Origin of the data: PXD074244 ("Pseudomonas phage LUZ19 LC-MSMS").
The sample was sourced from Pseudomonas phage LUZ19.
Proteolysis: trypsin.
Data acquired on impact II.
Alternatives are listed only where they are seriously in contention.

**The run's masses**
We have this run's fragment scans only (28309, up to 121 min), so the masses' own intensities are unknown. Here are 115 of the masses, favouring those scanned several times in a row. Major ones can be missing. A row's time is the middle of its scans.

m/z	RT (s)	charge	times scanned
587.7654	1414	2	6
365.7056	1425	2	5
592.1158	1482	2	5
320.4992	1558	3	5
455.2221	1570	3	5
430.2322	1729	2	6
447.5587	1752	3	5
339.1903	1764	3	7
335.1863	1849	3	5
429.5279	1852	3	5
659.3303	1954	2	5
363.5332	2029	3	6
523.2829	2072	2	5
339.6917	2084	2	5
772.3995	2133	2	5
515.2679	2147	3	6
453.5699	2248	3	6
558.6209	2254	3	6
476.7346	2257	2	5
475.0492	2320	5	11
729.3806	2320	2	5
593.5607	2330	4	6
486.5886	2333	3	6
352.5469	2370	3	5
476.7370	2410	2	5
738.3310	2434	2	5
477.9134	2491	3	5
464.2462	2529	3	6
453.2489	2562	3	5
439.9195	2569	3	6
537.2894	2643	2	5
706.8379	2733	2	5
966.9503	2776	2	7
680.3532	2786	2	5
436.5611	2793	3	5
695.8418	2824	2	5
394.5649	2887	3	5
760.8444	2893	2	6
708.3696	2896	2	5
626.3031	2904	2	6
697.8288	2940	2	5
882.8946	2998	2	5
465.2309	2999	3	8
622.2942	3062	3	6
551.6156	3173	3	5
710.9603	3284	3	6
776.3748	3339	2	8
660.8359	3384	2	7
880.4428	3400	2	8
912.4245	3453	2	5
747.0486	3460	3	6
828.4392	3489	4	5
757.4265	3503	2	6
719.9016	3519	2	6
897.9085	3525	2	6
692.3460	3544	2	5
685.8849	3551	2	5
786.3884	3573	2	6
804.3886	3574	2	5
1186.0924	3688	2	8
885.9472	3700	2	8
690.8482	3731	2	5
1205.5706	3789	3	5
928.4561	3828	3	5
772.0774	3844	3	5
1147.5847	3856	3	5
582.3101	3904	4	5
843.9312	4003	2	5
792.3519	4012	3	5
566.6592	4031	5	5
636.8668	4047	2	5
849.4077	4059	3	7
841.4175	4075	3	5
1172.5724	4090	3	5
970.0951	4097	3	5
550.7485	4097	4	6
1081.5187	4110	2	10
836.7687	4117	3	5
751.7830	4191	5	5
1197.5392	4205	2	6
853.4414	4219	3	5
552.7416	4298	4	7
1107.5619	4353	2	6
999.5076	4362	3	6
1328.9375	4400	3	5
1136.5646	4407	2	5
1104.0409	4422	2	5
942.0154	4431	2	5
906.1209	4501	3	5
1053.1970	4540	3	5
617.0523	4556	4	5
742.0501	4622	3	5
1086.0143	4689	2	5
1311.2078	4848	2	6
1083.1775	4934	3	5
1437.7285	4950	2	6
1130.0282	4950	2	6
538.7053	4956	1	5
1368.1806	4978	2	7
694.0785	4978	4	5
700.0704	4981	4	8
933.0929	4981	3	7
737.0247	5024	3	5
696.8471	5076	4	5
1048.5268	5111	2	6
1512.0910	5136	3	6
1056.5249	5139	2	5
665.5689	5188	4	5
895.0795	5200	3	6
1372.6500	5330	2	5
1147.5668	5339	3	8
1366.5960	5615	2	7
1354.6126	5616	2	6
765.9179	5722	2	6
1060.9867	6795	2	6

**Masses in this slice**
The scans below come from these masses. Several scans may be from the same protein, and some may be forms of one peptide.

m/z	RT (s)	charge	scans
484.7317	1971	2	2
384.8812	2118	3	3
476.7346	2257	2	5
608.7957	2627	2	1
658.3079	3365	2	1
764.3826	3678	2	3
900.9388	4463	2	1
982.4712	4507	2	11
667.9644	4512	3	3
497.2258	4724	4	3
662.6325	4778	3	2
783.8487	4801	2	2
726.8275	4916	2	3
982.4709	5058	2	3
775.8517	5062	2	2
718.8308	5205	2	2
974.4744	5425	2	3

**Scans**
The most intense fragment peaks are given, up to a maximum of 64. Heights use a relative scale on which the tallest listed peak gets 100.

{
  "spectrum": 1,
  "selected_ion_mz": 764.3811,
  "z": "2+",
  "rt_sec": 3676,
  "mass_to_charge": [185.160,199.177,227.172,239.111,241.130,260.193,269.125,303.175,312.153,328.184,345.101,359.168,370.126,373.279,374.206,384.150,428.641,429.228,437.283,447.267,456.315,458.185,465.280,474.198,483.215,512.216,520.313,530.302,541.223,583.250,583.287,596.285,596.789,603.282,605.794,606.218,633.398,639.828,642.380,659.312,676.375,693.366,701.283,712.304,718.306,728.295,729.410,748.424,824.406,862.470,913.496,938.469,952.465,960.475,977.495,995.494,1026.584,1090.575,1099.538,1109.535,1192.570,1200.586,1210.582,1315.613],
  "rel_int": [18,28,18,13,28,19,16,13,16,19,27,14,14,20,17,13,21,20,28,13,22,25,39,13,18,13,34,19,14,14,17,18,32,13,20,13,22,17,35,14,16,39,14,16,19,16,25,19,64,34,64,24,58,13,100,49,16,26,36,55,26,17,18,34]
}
Assignments: y7 = 824.406 | y8 = 952.465 | y6 = 693.366 | y9 = 1099.538 | y11 = 1315.613 | b4 = 429.228 | b3 = 328.184 | y5 = 530.302 | y10 = 1200.586 | y3 = 303.175
Match: VLDTFQMYNIGAR
Est. probability: 99%
Protein: Major capsid protein (gp32, A9J7B7)

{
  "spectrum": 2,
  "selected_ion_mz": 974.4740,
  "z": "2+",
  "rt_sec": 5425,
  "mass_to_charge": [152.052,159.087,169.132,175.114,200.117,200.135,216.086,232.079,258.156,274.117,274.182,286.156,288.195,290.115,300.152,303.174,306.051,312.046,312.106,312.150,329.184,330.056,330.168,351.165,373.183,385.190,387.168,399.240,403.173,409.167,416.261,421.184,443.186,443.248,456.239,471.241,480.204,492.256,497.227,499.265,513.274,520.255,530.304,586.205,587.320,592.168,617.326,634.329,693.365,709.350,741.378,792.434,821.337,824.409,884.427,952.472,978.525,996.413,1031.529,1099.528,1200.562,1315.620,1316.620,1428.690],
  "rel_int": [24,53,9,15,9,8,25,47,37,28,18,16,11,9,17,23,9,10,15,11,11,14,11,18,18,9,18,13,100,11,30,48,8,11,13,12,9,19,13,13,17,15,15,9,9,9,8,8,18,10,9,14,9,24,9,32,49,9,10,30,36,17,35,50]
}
Compared with scan 1, the neutral mass is about 420.19 Da heavier. The peaks in common include scan 1's y3, y5, y6, y7, y8, y9, y10 and y11.
Assignments: b3-H2O = 403.173 | y12 = 1428.690 | b3 = 421.184 | y10 = 1200.562 | y8 = 952.472 | y9 = 1099.528 | y4 = 416.261 | y7 = 824.409 | y3 = 303.174 | a4 = 492.256 | y6 = 693.365 | y11 = 1315.620 | y5-NH3 = 513.274 | y3-NH3 = 286.156 | y5 = 530.304 | b4 = 520.255 | y4-NH3 = 399.240 | internal LDT = 330.168
Match: FSWVLDTFQMYNIGAR
Est. probability: 99%
Protein: Major capsid protein (gp32, A9J7B7)

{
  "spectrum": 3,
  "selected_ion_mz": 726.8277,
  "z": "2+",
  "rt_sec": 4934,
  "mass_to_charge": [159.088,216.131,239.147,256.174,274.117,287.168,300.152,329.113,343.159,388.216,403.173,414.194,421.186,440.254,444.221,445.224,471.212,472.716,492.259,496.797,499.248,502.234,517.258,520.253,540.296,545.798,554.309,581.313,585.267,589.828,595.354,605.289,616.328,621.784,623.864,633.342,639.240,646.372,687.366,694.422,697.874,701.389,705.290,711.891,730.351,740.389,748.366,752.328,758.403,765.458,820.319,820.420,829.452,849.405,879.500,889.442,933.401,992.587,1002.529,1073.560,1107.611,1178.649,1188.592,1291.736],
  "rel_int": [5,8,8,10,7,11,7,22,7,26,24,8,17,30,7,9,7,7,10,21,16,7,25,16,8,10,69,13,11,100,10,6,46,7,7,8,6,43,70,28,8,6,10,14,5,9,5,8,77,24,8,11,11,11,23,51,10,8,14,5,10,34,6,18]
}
Compared with scan 2, the neutral mass is about 495.29 Da lighter. The peaks in common include scan 2's b3 and b4. Moved by the same mass: that scan's y7 to 329.113 (y2 here), y11 to 820.319 (y6 here), y12 to 933.401 (y7 here).
Assignments: b3-H2O = 403.173 | y2 = 329.113 | b3 = 421.186 | b4 = 520.253 | b7 = 849.405 | y7 = 933.401 | a4 = 492.259 | y5 = 705.290 | y6 = 820.319 | b5 = 633.342 | b6-H2O = 730.351 | b6 = 748.366
Match: FSWVLDTFQM[Oxidation]Y
Est. probability: 85%
Other possibilities: anything else (prob. 15%)
Protein: Major capsid protein (gp32, A9J7B7)

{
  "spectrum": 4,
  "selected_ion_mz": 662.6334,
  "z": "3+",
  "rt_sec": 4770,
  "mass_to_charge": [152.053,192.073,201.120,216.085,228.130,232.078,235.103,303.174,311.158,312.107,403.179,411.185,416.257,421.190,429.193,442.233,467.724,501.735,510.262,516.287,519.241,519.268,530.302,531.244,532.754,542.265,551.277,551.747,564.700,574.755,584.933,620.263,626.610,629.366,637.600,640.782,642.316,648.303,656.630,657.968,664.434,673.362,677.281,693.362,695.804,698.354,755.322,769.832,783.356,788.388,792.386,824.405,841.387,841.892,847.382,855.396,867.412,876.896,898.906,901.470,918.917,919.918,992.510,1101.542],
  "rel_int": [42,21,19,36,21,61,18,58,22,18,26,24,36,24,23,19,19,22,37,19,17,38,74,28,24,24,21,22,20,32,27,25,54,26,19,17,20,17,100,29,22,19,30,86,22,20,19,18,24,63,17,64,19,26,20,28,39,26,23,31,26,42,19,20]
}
Compared with scan 2, this peptide measures about 37.94 Da heavier. Recurring here: scan 2's b3, y3, y4, y5, y6 and y7.
Assignments: prec-H2O 3+ = 656.630 | y6 = 693.362 | y5 = 530.302 | y7 = 824.405 | y3 = 303.174 | y15 2+ = 919.918 | y4 = 416.257 | y11 2+ = 677.281 | b3-H2O = 403.179 | b3 = 421.190 | y13 2+ = 783.356 | b2 = 235.103
Match: FSWVLDTFQMYNIGAR + a calcium ion in place of two protons (+37.947 Da) (site open)
Est. probability: 90%
Protein: Major capsid protein (gp32, A9J7B7)

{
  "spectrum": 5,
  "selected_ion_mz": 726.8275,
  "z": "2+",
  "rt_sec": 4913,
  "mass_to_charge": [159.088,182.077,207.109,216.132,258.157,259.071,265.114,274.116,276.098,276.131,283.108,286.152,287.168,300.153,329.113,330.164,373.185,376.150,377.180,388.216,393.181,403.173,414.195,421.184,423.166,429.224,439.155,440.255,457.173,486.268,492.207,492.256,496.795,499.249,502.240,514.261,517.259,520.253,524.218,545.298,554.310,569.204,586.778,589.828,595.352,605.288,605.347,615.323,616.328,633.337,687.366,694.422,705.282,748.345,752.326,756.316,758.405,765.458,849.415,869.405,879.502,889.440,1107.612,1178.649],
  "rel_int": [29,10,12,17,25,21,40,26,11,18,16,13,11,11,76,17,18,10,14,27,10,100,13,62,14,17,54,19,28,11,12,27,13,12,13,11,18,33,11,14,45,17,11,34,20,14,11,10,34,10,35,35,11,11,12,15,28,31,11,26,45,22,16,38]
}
The same precursor as scan 3 and at about the same time. Shared peaks include that scan's b3, b4, b5, b7, y2 and y5.
Assignments: b3-H2O = 403.173 | y2 = 329.113 | b3 = 421.184 | y2-CH4SO = 265.114 | b4 = 520.253 | W immonium = 159.088 | y3 = 457.173 | a4 = 492.256 | y7-CH4SO = 869.405 | internal SWV = 373.185 | internal LDT = 330.164 | y6-CH4SO = 756.316 | internal FQM[Oxidation] = 423.166 | internal TFQ = 377.180 | b4-H2O = 502.240 | internal DTFQ = 492.207 | a2 = 207.109 | internal TFQM[Oxidation] = 524.218 | internal SWVL = 486.268 | b7 = 849.415 | internal WVLD = 514.261 | y5 = 705.282 | y1 = 182.077 | b5-H2O = 615.323 | b5 = 633.337
Match: FSWVLDTFQM[Oxidation]Y
Est. probability: 99%
Protein: Major capsid protein (gp32, A9J7B7)

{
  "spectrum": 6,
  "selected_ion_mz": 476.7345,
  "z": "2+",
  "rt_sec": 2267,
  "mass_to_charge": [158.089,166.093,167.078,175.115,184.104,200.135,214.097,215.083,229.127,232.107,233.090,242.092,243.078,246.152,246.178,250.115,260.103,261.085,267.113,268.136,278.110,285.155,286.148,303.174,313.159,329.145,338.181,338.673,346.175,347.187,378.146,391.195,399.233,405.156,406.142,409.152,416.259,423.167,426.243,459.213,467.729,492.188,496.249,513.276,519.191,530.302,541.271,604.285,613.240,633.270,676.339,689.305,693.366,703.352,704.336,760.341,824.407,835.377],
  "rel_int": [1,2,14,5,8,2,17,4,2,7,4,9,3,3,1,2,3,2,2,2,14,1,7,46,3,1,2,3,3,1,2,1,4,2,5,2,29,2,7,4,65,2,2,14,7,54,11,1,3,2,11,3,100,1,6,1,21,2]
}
Relative to scan 1, the neutral mass is about 575.29 Da lighter. Shared peaks include scan 1's y3, y5, y6 and y7.
Assignments: y6 = 693.366 | prec-H2O 2+ = 467.729 | y5 = 530.302 | y3 = 303.174 | y4 = 416.259 | y7 = 824.407 | y5-NH3 = 513.276 | internal YN = 278.110 | y6-NH3 = 676.339 | b2-H2O = 242.092 | b4-H2O = 519.191 | a2 = 232.107 | y3-NH3 = 286.148 | y1 = 175.115 | b3-NH3 = 406.142 | y4-NH3 = 399.233 | b2-NH3 = 243.078 | y2 = 246.152 | y6-NH3 2+ = 338.673 | b2 = 260.103 | b6-H2O = 689.305 | b3-H2O = 405.156 | b5-NH3 = 633.270 | b3 = 423.167 | internal YN-CO = 250.115 | internal MYN = 409.152 | y2-NH3 = 229.127 | b7-H2O = 760.341 | y1-NH3 = 158.089 | internal YNI = 391.195 | internal NIG = 285.155 | y6 2+ = 347.187
Match: QMYNIGAR
Est. probability: 99%
Protein: Major capsid protein (gp32, A9J7B7)

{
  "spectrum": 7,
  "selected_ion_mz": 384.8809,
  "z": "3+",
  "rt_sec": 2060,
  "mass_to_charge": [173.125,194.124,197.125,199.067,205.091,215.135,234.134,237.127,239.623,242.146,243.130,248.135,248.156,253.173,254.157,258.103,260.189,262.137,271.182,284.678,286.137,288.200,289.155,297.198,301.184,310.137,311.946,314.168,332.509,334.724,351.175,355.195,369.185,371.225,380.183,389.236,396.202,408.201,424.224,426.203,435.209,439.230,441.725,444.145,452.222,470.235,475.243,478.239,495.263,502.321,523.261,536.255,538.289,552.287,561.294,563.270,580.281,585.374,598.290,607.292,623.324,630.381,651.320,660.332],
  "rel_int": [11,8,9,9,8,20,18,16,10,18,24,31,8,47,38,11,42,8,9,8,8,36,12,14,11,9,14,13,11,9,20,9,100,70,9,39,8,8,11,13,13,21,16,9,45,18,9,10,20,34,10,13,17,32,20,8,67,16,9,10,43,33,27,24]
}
Assignments: b3 = 369.185 | y3-H2O = 371.225 | b6 = 580.281 | b4 = 452.222 | a7 = 623.324 | y3 = 389.236 | b2 = 254.157 | y4 = 502.321 | y6 = 630.381 | a6 = 552.287 | b7 = 651.320 | b10-NH3 2+ = 495.263 | b3-H2O = 351.175 | y9-NH3 2+ = 441.725 | internal AIE = 314.168 | b5 = 523.261 | b5 2+ = 262.137
Match: RPDT[Dehydrated]AGAIELK
Est. probability: 40%
Other possibilities: RPD[Dehydrated]TAGAIELK (prob. 40%); anything else (prob. 20%)
The site of the modification is ambiguous.
Protein: Major capsid protein (gp32, A9J7B7), if the peptide is right

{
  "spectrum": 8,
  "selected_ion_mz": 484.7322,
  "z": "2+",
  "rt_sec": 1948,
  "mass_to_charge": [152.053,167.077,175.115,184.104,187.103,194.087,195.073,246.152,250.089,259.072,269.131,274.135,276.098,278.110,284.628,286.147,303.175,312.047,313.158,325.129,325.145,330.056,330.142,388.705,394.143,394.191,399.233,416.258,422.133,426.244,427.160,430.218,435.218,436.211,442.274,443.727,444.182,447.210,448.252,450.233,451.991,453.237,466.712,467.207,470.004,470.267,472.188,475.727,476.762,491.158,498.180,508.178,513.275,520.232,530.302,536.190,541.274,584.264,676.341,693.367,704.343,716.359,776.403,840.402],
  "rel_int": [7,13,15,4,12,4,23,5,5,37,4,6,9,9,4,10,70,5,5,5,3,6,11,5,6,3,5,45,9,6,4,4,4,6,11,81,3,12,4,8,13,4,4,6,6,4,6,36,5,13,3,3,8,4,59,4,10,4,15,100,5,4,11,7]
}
Relative to scan 6, the neutral mass is about 16.00 Da heavier. Shared peaks include scan 6's y1, y2, y3, y4, y5 and y6. Shifted by that mass: scan 6's b2 to 276.098, y7 to 840.402.
Assignments: y6 = 693.367 | y3 = 303.175 | y5 = 530.302 | y4 = 416.258 | b2-NH3 = 259.072 | prec-H2O 2+ = 475.727 | y1 = 175.115 | y6-NH3 = 676.341 | y7-CH4SO = 776.403 | y3-NH3 = 286.147 | b3-NH3 = 422.133 | internal YN = 278.110 | b2 = 276.098 | y5-NH3 = 513.275 | y7 = 840.402 | y4-NH3 = 399.233 | y2 = 246.152 | b4-NH3 = 536.190
Match: QM[Oxidation]YNIGAR
Est. probability: 99%
Protein: Major capsid protein (gp32, A9J7B7)

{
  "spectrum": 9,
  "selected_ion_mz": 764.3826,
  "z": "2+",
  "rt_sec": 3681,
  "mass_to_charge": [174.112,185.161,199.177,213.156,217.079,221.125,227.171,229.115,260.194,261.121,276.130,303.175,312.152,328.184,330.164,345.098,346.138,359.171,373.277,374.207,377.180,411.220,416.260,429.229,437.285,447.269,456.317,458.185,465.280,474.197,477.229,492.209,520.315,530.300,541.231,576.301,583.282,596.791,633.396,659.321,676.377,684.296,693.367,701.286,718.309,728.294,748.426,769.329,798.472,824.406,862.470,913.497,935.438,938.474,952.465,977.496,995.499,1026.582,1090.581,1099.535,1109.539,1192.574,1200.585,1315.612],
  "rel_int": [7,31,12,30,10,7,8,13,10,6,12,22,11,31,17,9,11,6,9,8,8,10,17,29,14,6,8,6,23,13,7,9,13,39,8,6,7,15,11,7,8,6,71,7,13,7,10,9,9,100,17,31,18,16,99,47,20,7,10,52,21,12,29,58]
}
The same precursor as scan 1 and at about the same time. Recurring here: that scan's y3, y5, y6, y7, y8, y9, y10 and y11.
Assignments: y7 = 824.406 | y8 = 952.465 | y6 = 693.367 | y11 = 1315.612 | y9 = 1099.535 | y5 = 530.300 | b3 = 328.184 | a2 = 185.161 | b2 = 213.156 | y10 = 1200.585 | b4 = 429.229 | y3 = 303.175 | y8-NH3 = 935.438 | internal LDT = 330.164 | y4 = 416.260 | internal LDT-H2O = 312.152 | b4-H2O = 411.220 | internal DTFQ = 492.209 | internal TFQ = 377.180 | internal TFQ-H2O = 359.171 | b5 = 576.301
Match: VLDTFQMYNIGAR
Est. probability: 99%
Protein: Major capsid protein (gp32, A9J7B7)

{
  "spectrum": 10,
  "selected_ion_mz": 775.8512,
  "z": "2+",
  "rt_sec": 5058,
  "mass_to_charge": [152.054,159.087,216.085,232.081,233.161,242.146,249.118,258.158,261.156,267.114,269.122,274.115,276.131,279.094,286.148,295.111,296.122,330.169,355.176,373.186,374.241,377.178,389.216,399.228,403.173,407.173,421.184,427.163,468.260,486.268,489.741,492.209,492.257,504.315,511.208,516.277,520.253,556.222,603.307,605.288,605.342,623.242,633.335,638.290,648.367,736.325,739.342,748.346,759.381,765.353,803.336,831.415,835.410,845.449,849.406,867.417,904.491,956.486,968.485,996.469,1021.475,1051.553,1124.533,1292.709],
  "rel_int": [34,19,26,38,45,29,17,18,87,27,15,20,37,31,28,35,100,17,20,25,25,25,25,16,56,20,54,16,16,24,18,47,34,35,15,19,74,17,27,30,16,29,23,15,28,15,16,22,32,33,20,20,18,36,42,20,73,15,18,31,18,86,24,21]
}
Against scan 2, the neutral mass is about 397.25 Da lighter. Recurring here: scan 2's b3 and b4. Shifted by that mass: that scan's y6 to 296.122 (y2 here), y7 to 427.163 (y3 here).
Assignments: y2 = 296.122 | b4 = 520.253 | b3-H2O = 403.173 | b3 = 421.184 | internal DTFQ = 492.209 | b7 = 849.406 | a4 = 492.257 | y2-NH3 = 279.094 | b8 = 996.469 | internal TFQ = 377.178 | internal SWV = 373.186 | b9 = 1124.533 | internal SWVL = 486.268 | b5 = 633.335 | internal FQM = 407.173 | internal SWV-H2O = 355.176 | y6 = 803.336 | a8 = 968.485 | a5 = 605.342 | y3 = 427.163
Match: FSWVLDTFQMYN
Est. probability: 99%
Protein: Major capsid protein (gp32, A9J7B7)

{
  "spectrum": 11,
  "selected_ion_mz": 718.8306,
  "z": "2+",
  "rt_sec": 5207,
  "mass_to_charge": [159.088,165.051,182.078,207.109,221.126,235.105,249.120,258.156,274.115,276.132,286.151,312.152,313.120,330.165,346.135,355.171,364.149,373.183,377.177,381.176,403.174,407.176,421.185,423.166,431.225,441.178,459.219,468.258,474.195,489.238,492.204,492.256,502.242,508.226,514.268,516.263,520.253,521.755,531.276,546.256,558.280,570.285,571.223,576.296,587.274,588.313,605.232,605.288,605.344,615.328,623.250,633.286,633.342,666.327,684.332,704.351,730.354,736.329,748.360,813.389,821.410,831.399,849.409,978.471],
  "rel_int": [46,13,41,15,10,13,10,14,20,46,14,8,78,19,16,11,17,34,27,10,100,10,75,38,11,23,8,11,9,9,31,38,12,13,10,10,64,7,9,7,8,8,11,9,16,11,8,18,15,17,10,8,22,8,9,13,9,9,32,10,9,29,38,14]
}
Compared with scan 5, the neutral mass is about 15.99 Da lighter. Recurring here: scan 5's b3, b4, b5, b7 and y1. Moved by the same mass: that scan's y2 to 313.120, y3 to 441.178.
Assignments: b3-H2O = 403.174 | y2 = 313.120 | b3 = 421.185 | b4 = 520.253 | internal FQ = 276.132 | y1 = 182.078 | b7 = 849.409 | a4 = 492.256 | y3-H2O = 423.166 | internal SWV = 373.183 | b6 = 748.360 | internal DTFQ = 492.204 | b7-H2O = 831.399 | internal TFQ = 377.177 | y3 = 441.178 | b5 = 633.342 | internal SW = 274.115 | internal LDT = 330.165 | internal DTF = 364.149 | b5-H2O = 615.328 | internal DTF-H2O = 346.135 | a2 = 207.109 | a5 = 605.344 | internal WV = 286.151 | b8-H2O = 978.471 | b2 = 235.105 | b4-H2O = 502.242 | y4-NH3 = 571.223 | internal TF-CO = 221.126 | internal TF = 249.120 | a7 = 821.410 | b6-H2O = 730.354 | internal LDT-H2O = 312.152
Match: FSWVLDTFQMY
Est. probability: 99%
Protein: Major capsid protein (gp32, A9J7B7)

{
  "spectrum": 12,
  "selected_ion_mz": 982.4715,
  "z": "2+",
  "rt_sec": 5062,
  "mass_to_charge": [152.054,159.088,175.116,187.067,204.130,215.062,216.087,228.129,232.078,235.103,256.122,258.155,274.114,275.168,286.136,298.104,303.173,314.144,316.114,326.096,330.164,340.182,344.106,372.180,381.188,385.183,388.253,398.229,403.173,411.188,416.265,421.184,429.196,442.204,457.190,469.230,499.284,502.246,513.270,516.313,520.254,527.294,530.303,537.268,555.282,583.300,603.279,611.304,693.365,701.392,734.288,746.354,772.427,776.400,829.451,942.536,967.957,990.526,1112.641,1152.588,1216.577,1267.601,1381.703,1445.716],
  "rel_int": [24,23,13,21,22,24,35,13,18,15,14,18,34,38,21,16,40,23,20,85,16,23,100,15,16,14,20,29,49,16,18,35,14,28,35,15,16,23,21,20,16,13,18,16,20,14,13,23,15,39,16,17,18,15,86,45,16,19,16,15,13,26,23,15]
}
Compared with scan 2, this peptide measures about 15.99 Da heavier. The peaks in common include that scan's b3, b4, y3, y4, y5 and y6. Shifted by that mass: scan 2's y10 to 1216.577.
Assignments: b3-H2O = 403.173 | y3 = 303.173 | b3 = 421.184 | y11-CH4SO = 1267.601 | b4-H2O = 502.246 | y5-NH3 = 513.270 | y4 = 416.265 | y5 = 530.303 | b4 = 520.254 | y6 = 693.365 | y7-CH4SO = 776.400 | y1 = 175.116 | y10 = 1216.577
Match: FSWVLDTFQM[Oxidation]YNIGAR
Est. probability: 99%
Protein: Major capsid protein (gp32, A9J7B7)

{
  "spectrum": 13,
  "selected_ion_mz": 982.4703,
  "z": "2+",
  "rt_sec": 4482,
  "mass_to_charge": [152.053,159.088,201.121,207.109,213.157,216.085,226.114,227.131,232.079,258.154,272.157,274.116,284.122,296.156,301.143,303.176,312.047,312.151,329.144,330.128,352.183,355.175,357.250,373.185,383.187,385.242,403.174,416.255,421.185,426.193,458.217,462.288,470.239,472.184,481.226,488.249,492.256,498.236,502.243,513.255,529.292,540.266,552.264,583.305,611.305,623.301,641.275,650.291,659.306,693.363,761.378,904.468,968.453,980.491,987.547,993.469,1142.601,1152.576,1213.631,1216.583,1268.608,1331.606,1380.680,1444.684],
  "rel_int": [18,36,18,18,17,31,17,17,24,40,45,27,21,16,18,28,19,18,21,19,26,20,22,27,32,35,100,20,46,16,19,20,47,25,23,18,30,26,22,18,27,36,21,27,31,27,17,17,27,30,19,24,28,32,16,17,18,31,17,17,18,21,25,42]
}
Same precursor as scan 12, but 10 min earlier. Shared peaks include that scan's b3, y3, y4, y6 and y10.
Assignments: b3-H2O = 403.174 | b3 = 421.185 | y12 = 1444.684 | y10-CH4SO = 1152.576 | y6 = 693.363 | y8 = 968.453 | y3 = 303.176 | internal SWV = 373.185 | y12-CH4SO = 1380.680 | b4-H2O = 502.243 | y11 = 1331.606 | internal SWV-H2O = 355.175 | y4 = 416.255 | a2 = 207.109 | y10 = 1216.583
Match: FSWVLDTFQM[Oxidation]YNIGAR
Est. probability: 99%
Protein: Major capsid protein (gp32, A9J7B7)

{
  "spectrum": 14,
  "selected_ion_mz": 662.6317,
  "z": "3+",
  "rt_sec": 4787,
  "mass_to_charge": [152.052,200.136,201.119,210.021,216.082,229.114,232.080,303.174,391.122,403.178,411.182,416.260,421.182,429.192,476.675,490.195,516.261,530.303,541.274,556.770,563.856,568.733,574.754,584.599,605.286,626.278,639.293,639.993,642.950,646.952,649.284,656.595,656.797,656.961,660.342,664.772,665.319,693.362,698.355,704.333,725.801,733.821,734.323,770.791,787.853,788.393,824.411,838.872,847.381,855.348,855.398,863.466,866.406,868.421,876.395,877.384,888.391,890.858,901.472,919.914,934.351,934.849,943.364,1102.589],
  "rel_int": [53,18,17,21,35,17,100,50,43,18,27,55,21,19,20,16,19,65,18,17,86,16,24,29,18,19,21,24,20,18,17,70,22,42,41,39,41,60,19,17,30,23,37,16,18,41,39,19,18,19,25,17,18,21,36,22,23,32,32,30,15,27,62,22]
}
Same precursor as scan 4 and at about the same time. Recurring here: scan 4's b3, y3, y4, y5, y6, y7 and y15 2+.
Assignments: y5 = 530.303 | y6 = 693.362 | y4 = 416.260 | y3 = 303.174 | prec-NH3 3+ = 656.961 | y7 = 824.411 | y12 2+ M+1 = 734.323 | y14 2+ = 876.395 | y15 2+ = 919.914 | y14 3+ = 584.599 | y12 2+ = 733.821 | b3 = 421.182 | b3-H2O = 403.178
Match: FSWVLDTFQMYNIGAR plus a calcium ion in place of two protons (+37.947 Da), site not determined
Est. probability: 90%
Protein: Major capsid protein (gp32, A9J7B7)

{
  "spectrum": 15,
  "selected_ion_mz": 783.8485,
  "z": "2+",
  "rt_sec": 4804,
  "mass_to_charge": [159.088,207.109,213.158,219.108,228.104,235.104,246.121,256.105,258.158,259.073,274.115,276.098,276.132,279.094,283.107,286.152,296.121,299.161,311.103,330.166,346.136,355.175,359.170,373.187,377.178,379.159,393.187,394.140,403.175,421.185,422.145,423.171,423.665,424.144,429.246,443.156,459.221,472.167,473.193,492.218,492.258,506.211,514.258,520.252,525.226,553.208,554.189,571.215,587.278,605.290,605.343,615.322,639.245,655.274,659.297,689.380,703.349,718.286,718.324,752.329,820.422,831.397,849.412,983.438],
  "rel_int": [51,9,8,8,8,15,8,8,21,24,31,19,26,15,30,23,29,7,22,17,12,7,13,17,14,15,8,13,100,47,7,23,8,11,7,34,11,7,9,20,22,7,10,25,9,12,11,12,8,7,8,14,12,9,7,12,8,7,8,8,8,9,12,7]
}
Compared with scan 10, the neutral mass is about 15.99 Da heavier. Recurring here: scan 10's b3, b4, b7 and y2. Moved by the same mass: scan 10's y3 to 443.156.
Assignments: b3-H2O = 403.175 | W immonium = 159.088 | b3 = 421.185 | y3 = 443.156 | y2 = 296.121 | b4 = 520.252 | a4 = 492.258 | internal SWV = 373.187 | internal LDT = 330.166 | y2-NH3 = 279.094 | y3-CH4SO = 379.159 | b2 = 235.104 | b5-H2O = 615.322 | internal TFQ = 377.178 | internal TFQ-H2O = 359.170 | b7 = 849.412 | y4-H2O = 553.208 | y4 = 571.215 | y4-NH3 = 554.189 | a2 = 207.109 | b7-H2O = 831.397 | a3 = 393.187 | internal SWV-H2O = 355.175 | y5 = 718.286 | y8-CH4SO = 983.438
Match: FSWVLDTFQM[Oxidation]YN
Est. probability: 99%
Protein: Major capsid protein (gp32, A9J7B7)

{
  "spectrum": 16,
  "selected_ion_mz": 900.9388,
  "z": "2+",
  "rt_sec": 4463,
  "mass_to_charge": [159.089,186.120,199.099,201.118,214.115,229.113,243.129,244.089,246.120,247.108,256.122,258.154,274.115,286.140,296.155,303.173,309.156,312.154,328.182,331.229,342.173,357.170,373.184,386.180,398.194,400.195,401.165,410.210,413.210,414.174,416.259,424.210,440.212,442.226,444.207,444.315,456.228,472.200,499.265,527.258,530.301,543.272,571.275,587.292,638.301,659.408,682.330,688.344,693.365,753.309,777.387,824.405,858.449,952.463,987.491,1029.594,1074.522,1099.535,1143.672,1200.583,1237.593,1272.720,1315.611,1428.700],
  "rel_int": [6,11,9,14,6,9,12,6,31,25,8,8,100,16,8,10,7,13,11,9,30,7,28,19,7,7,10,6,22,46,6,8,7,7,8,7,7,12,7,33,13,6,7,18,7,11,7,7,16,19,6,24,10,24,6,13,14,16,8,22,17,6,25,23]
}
Against scan 2, the neutral mass is about 147.07 Da lighter. The peaks in common include that scan's y5, y6, y7, y8, y9, y10, y11 and y12. Shifted by that mass: scan 2's b3 to 274.115 (b2 here), b4 to 373.184 (b3 here).
Assignments: b2 = 274.115 | a2 = 246.120 | b3 = 373.184 | y11 = 1315.611 | y8 = 952.463 | y7 = 824.405 | y12 = 1428.700 | y10 = 1200.583 | y6 = 693.365 | y9 = 1099.535 | y5 = 530.301 | y3 = 303.173 | y4 = 416.259 | W immonium = 159.089
Match: SWVLDTFQMYNIGAR
Est. probability: 99%
Protein: Major capsid protein (gp32, A9J7B7)

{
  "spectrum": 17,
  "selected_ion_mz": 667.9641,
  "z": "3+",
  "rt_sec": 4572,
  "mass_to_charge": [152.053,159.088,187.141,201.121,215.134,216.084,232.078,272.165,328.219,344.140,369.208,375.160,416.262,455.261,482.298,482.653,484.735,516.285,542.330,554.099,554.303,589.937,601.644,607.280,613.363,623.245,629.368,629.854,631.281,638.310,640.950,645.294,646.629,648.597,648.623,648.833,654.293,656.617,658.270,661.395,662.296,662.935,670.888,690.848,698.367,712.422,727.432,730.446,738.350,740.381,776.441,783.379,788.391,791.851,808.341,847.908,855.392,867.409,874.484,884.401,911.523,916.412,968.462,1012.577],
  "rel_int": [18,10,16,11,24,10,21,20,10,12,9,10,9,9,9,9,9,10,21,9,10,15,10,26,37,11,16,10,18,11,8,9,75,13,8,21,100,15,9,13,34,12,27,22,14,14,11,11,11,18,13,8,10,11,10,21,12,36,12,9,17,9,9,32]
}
Assignments: no ion series assigned
Match: none found

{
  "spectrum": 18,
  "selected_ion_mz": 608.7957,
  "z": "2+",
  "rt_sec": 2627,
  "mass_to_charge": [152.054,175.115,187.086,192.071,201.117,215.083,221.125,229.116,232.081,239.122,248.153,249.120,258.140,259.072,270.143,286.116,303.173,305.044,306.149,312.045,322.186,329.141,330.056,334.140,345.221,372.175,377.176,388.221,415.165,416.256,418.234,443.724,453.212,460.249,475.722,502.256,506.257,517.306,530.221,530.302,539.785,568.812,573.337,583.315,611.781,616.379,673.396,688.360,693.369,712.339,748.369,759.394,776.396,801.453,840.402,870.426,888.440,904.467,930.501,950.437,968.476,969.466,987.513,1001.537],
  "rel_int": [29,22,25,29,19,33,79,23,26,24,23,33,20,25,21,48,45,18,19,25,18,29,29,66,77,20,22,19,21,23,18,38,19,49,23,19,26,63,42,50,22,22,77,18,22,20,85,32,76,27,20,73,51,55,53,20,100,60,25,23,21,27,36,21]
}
Relative to scan 8, the neutral mass is about 248.13 Da heavier. Recurring here: that scan's y1, y3, y4, y5, y6 and y7.
Assignments: a2 = 221.125 | y6 = 693.369 | y7 = 840.402 | y7-CH4SO = 776.396 | y5 = 530.302 | y3 = 303.173 | b2 = 249.120 | y4 = 416.256 | b3 = 377.176 | y1 = 175.115 | y8 = 968.476
Match: TFQM[Oxidation]YNIGAR
Est. probability: 99%
Protein: Major capsid protein (gp32, A9J7B7)

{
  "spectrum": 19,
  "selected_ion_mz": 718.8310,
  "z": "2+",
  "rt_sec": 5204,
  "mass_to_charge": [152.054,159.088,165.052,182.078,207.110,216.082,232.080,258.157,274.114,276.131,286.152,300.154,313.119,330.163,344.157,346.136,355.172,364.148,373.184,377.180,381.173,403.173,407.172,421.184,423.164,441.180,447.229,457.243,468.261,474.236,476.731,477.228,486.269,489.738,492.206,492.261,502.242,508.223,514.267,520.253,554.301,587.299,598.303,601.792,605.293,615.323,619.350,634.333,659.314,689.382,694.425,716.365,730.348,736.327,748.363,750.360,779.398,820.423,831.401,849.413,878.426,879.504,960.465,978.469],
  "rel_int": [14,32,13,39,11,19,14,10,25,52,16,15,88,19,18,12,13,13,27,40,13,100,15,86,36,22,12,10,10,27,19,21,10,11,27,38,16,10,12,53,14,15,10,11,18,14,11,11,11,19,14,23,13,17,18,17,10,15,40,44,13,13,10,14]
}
The same precursor as scan 11 and at about the same time. The peaks in common include scan 11's b3, b4, b6, b7, y1, y2 and y3.
Assignments: b3-H2O = 403.173 | y2 = 313.119 | b3 = 421.184 | b4 = 520.253 | b7 = 849.413 | b7-H2O = 831.401 | internal TFQ = 377.180 | y1 = 182.078 | a4 = 492.261 | y3-H2O = 423.164 | internal DTFQ = 492.206 | internal SWV = 373.184 | y3 = 441.180 | internal LDTF = 477.228 | internal LDT = 330.163 | b6 = 748.363 | b4-H2O = 502.242 | internal FQM = 407.172 | b8-H2O = 978.469 | b5-H2O = 615.323 | b6-H2O = 730.348 | internal SWV-H2O = 355.172 | internal DTF = 364.148 | internal DTF-H2O = 346.136 | a2 = 207.110 | internal SWVL = 486.269 | internal TFQM = 508.223
Match: FSWVLDTFQMY
Est. probability: 99%
Protein: Major capsid protein (gp32, A9J7B7)

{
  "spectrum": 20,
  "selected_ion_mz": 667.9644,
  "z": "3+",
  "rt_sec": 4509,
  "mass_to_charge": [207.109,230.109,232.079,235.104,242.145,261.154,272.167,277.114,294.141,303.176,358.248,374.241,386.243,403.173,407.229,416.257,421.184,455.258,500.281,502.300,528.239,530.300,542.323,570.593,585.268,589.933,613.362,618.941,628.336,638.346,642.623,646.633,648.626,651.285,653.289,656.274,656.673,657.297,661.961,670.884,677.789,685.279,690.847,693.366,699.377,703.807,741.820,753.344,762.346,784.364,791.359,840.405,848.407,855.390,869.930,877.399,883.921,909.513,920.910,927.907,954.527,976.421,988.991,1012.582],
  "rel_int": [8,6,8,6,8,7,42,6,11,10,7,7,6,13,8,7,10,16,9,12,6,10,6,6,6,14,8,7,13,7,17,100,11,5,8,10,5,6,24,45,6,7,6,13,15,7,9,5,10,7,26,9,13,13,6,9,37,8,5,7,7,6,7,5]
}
Compared with scan 4, the neutral mass is about 15.99 Da heavier. Recurring here: scan 4's b2, b3, y3, y4, y5 and y6. Shifted by that mass, divided by the ion's charge: scan 4's y7 to 840.405, y11 2+ to 685.279, y13 2+ to 791.359, y15 2+ to 927.907.
Assignments: prec-CH4SO 3+ = 646.633 | y13 2+ = 791.359 | prec-H2O 3+ = 661.961 | y14 3+ = 589.933 | y6 = 693.366 | b3-H2O = 403.173 | y3 = 303.176 | b3 = 421.184 | y5 = 530.300 | y12 2+ = 741.820 | y7 = 840.405 | a2 = 207.109 | y11 2+ = 685.279 | y15 3+ = 618.941 | y15 2+ = 927.907 | y4 = 416.257 | b2 = 235.104
Match: FSWVLDTFQM[Oxidation]YNIGAR + a calcium ion in place of two protons (+37.947 Da) (site open)
Est. probability: 90%
Protein: Major capsid protein (gp32, A9J7B7)

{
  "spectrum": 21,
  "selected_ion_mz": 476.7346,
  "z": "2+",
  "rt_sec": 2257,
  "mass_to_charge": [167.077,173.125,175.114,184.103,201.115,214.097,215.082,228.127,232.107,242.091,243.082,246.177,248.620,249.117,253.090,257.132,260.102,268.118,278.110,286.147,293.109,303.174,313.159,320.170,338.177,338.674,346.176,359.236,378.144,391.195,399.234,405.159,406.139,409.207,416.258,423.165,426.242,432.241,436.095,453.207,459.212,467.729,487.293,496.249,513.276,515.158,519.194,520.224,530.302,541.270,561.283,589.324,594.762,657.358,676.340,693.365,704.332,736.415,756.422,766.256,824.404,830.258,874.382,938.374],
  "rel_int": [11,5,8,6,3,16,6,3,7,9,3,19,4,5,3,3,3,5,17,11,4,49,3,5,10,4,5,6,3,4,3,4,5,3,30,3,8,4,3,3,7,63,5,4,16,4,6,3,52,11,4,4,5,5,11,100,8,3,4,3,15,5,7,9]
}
The same precursor as scan 6 and at about the same time. The peaks in common include scan 6's b2, b3, y1, y3, y4, y5, y6 and y7.
Assignments: y6 = 693.365 | prec-H2O 2+ = 467.729 | y5 = 530.302 | y3 = 303.174 | y4 = 416.258 | internal YN = 278.110 | y5-NH3 = 513.276 | y7 = 824.404 | y3-NH3 = 286.147 | y6-NH3 = 676.340 | b2-H2O = 242.091 | y1 = 175.114 | a2 = 232.107 | b4-H2O = 519.194 | b3-NH3 = 406.139 | y6-NH3 2+ = 338.674 | b3-H2O = 405.159 | internal YNI = 391.195 | y4-NH3 = 399.234 | b2 = 260.102 | b2-NH3 = 243.082 | b3 = 423.165
Match: QMYNIGAR
Est. probability: 99%
Protein: Major capsid protein (gp32, A9J7B7)

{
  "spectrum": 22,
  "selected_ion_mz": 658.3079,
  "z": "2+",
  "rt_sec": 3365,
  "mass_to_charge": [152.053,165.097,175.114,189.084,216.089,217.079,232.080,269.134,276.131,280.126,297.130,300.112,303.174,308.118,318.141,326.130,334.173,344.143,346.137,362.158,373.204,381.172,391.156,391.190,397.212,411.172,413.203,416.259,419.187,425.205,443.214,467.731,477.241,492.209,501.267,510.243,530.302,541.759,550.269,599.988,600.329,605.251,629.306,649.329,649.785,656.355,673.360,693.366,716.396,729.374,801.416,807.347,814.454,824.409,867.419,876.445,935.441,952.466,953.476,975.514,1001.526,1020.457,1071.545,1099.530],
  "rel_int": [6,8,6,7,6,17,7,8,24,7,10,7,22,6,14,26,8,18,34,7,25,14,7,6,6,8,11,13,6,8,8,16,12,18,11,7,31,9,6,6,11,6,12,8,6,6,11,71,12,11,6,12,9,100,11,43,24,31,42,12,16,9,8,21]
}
Against scan 1, this peptide measures about 212.15 Da lighter. Shared peaks include scan 1's y3, y5, y6, y7, y8 and y9. Moved by the same mass: that scan's b4 to 217.079 (b2 here).
Assignments: y7 = 824.409 | y6 = 693.366 | b3-H2O = 346.137 | y5 = 530.302 | y8 = 952.466 | internal FQ = 276.131 | y8-NH3 = 935.441 | y3 = 303.174 | y9 = 1099.530 | b4 = 492.209 | b2 = 217.079 | y4 = 416.259 | y9-NH3 2+ = 541.759 | a2 = 189.084 | prec-NH3 2+ = 649.785 | y9 2+ = 550.269
Match: DTFQMYNIGAR
Est. probability: 99%
Protein: Major capsid protein (gp32, A9J7B7)

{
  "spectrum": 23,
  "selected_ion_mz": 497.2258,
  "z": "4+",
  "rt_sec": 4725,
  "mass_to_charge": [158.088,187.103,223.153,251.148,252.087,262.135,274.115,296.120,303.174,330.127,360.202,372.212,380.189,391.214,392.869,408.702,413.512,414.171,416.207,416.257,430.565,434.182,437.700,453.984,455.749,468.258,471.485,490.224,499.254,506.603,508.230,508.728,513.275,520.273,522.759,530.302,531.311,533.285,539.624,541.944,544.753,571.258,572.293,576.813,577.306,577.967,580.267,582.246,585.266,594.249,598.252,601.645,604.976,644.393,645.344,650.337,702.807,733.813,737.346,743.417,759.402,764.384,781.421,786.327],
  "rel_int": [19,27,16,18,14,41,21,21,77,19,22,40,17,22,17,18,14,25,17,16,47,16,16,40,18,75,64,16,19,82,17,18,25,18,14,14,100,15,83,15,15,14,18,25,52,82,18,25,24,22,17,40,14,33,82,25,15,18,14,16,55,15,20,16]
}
Assignments: y3 = 303.174 | y5-NH3 = 513.275 | y1-NH3 = 158.088 | y12 2+ = 733.813 | y4 = 416.257 | y5 = 530.302
Match: FSWVLDTFQMYNIGAR, carrying a calcium ion in place of two protons (+37.947 Da) at an undetermined site
Est. probability: 40%
Other possibilities: anything else (prob. 60%)
Protein: Major capsid protein (gp32, A9J7B7), if the peptide is right

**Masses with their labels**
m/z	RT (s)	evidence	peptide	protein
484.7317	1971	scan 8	QM[Oxidation]YNIGAR	gp32
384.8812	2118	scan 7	RPDT[Dehydrated]AGAIELK (only a guess)	gp32, if the peptide is right
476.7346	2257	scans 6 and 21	QMYNIGAR	gp32
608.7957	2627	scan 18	TFQM[Oxidation]YNIGAR	gp32
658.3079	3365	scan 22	DTFQMYNIGAR	gp32
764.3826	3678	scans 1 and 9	VLDTFQMYNIGAR	gp32
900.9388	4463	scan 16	SWVLDTFQMYNIGAR	gp32
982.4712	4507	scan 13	FSWVLDTFQM[Oxidation]YNIGAR	gp32
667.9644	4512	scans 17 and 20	FSWVLDTFQM[Oxidation]YNIGAR with a calcium ion in place of two protons (+37.947 Da) (unlocalised)	gp32
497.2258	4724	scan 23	FSWVLDTFQMYNIGAR and a calcium ion in place of two protons (+37.947 Da), position not fixed by the fragments (only a guess)	gp32, if the peptide is right
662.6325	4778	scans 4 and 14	FSWVLDTFQMYNIGAR + a calcium ion in place of two protons (+37.947 Da) (site open)	gp32
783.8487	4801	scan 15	FSWVLDTFQM[Oxidation]YN	gp32
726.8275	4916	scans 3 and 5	FSWVLDTFQM[Oxidation]Y	gp32
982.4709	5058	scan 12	FSWVLDTFQM[Oxidation]YNIGAR	gp32
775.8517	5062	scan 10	FSWVLDTFQMYN	gp32
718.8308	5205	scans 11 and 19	FSWVLDTFQMY	gp32
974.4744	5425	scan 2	FSWVLDTFQMYNIGAR	gp32

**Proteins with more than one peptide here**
- Scans 1, 2, 3, 4, 5, 6, 8, 9, 10, 11, 12, 13, 14, 15, 16, 18, 19, 20, 21 and 22: 8 peptides of Major capsid protein (gp32, A9J7B7). These scans cover residues 300-315 of its 335 residues. Scans 7 and 23 may belong here too.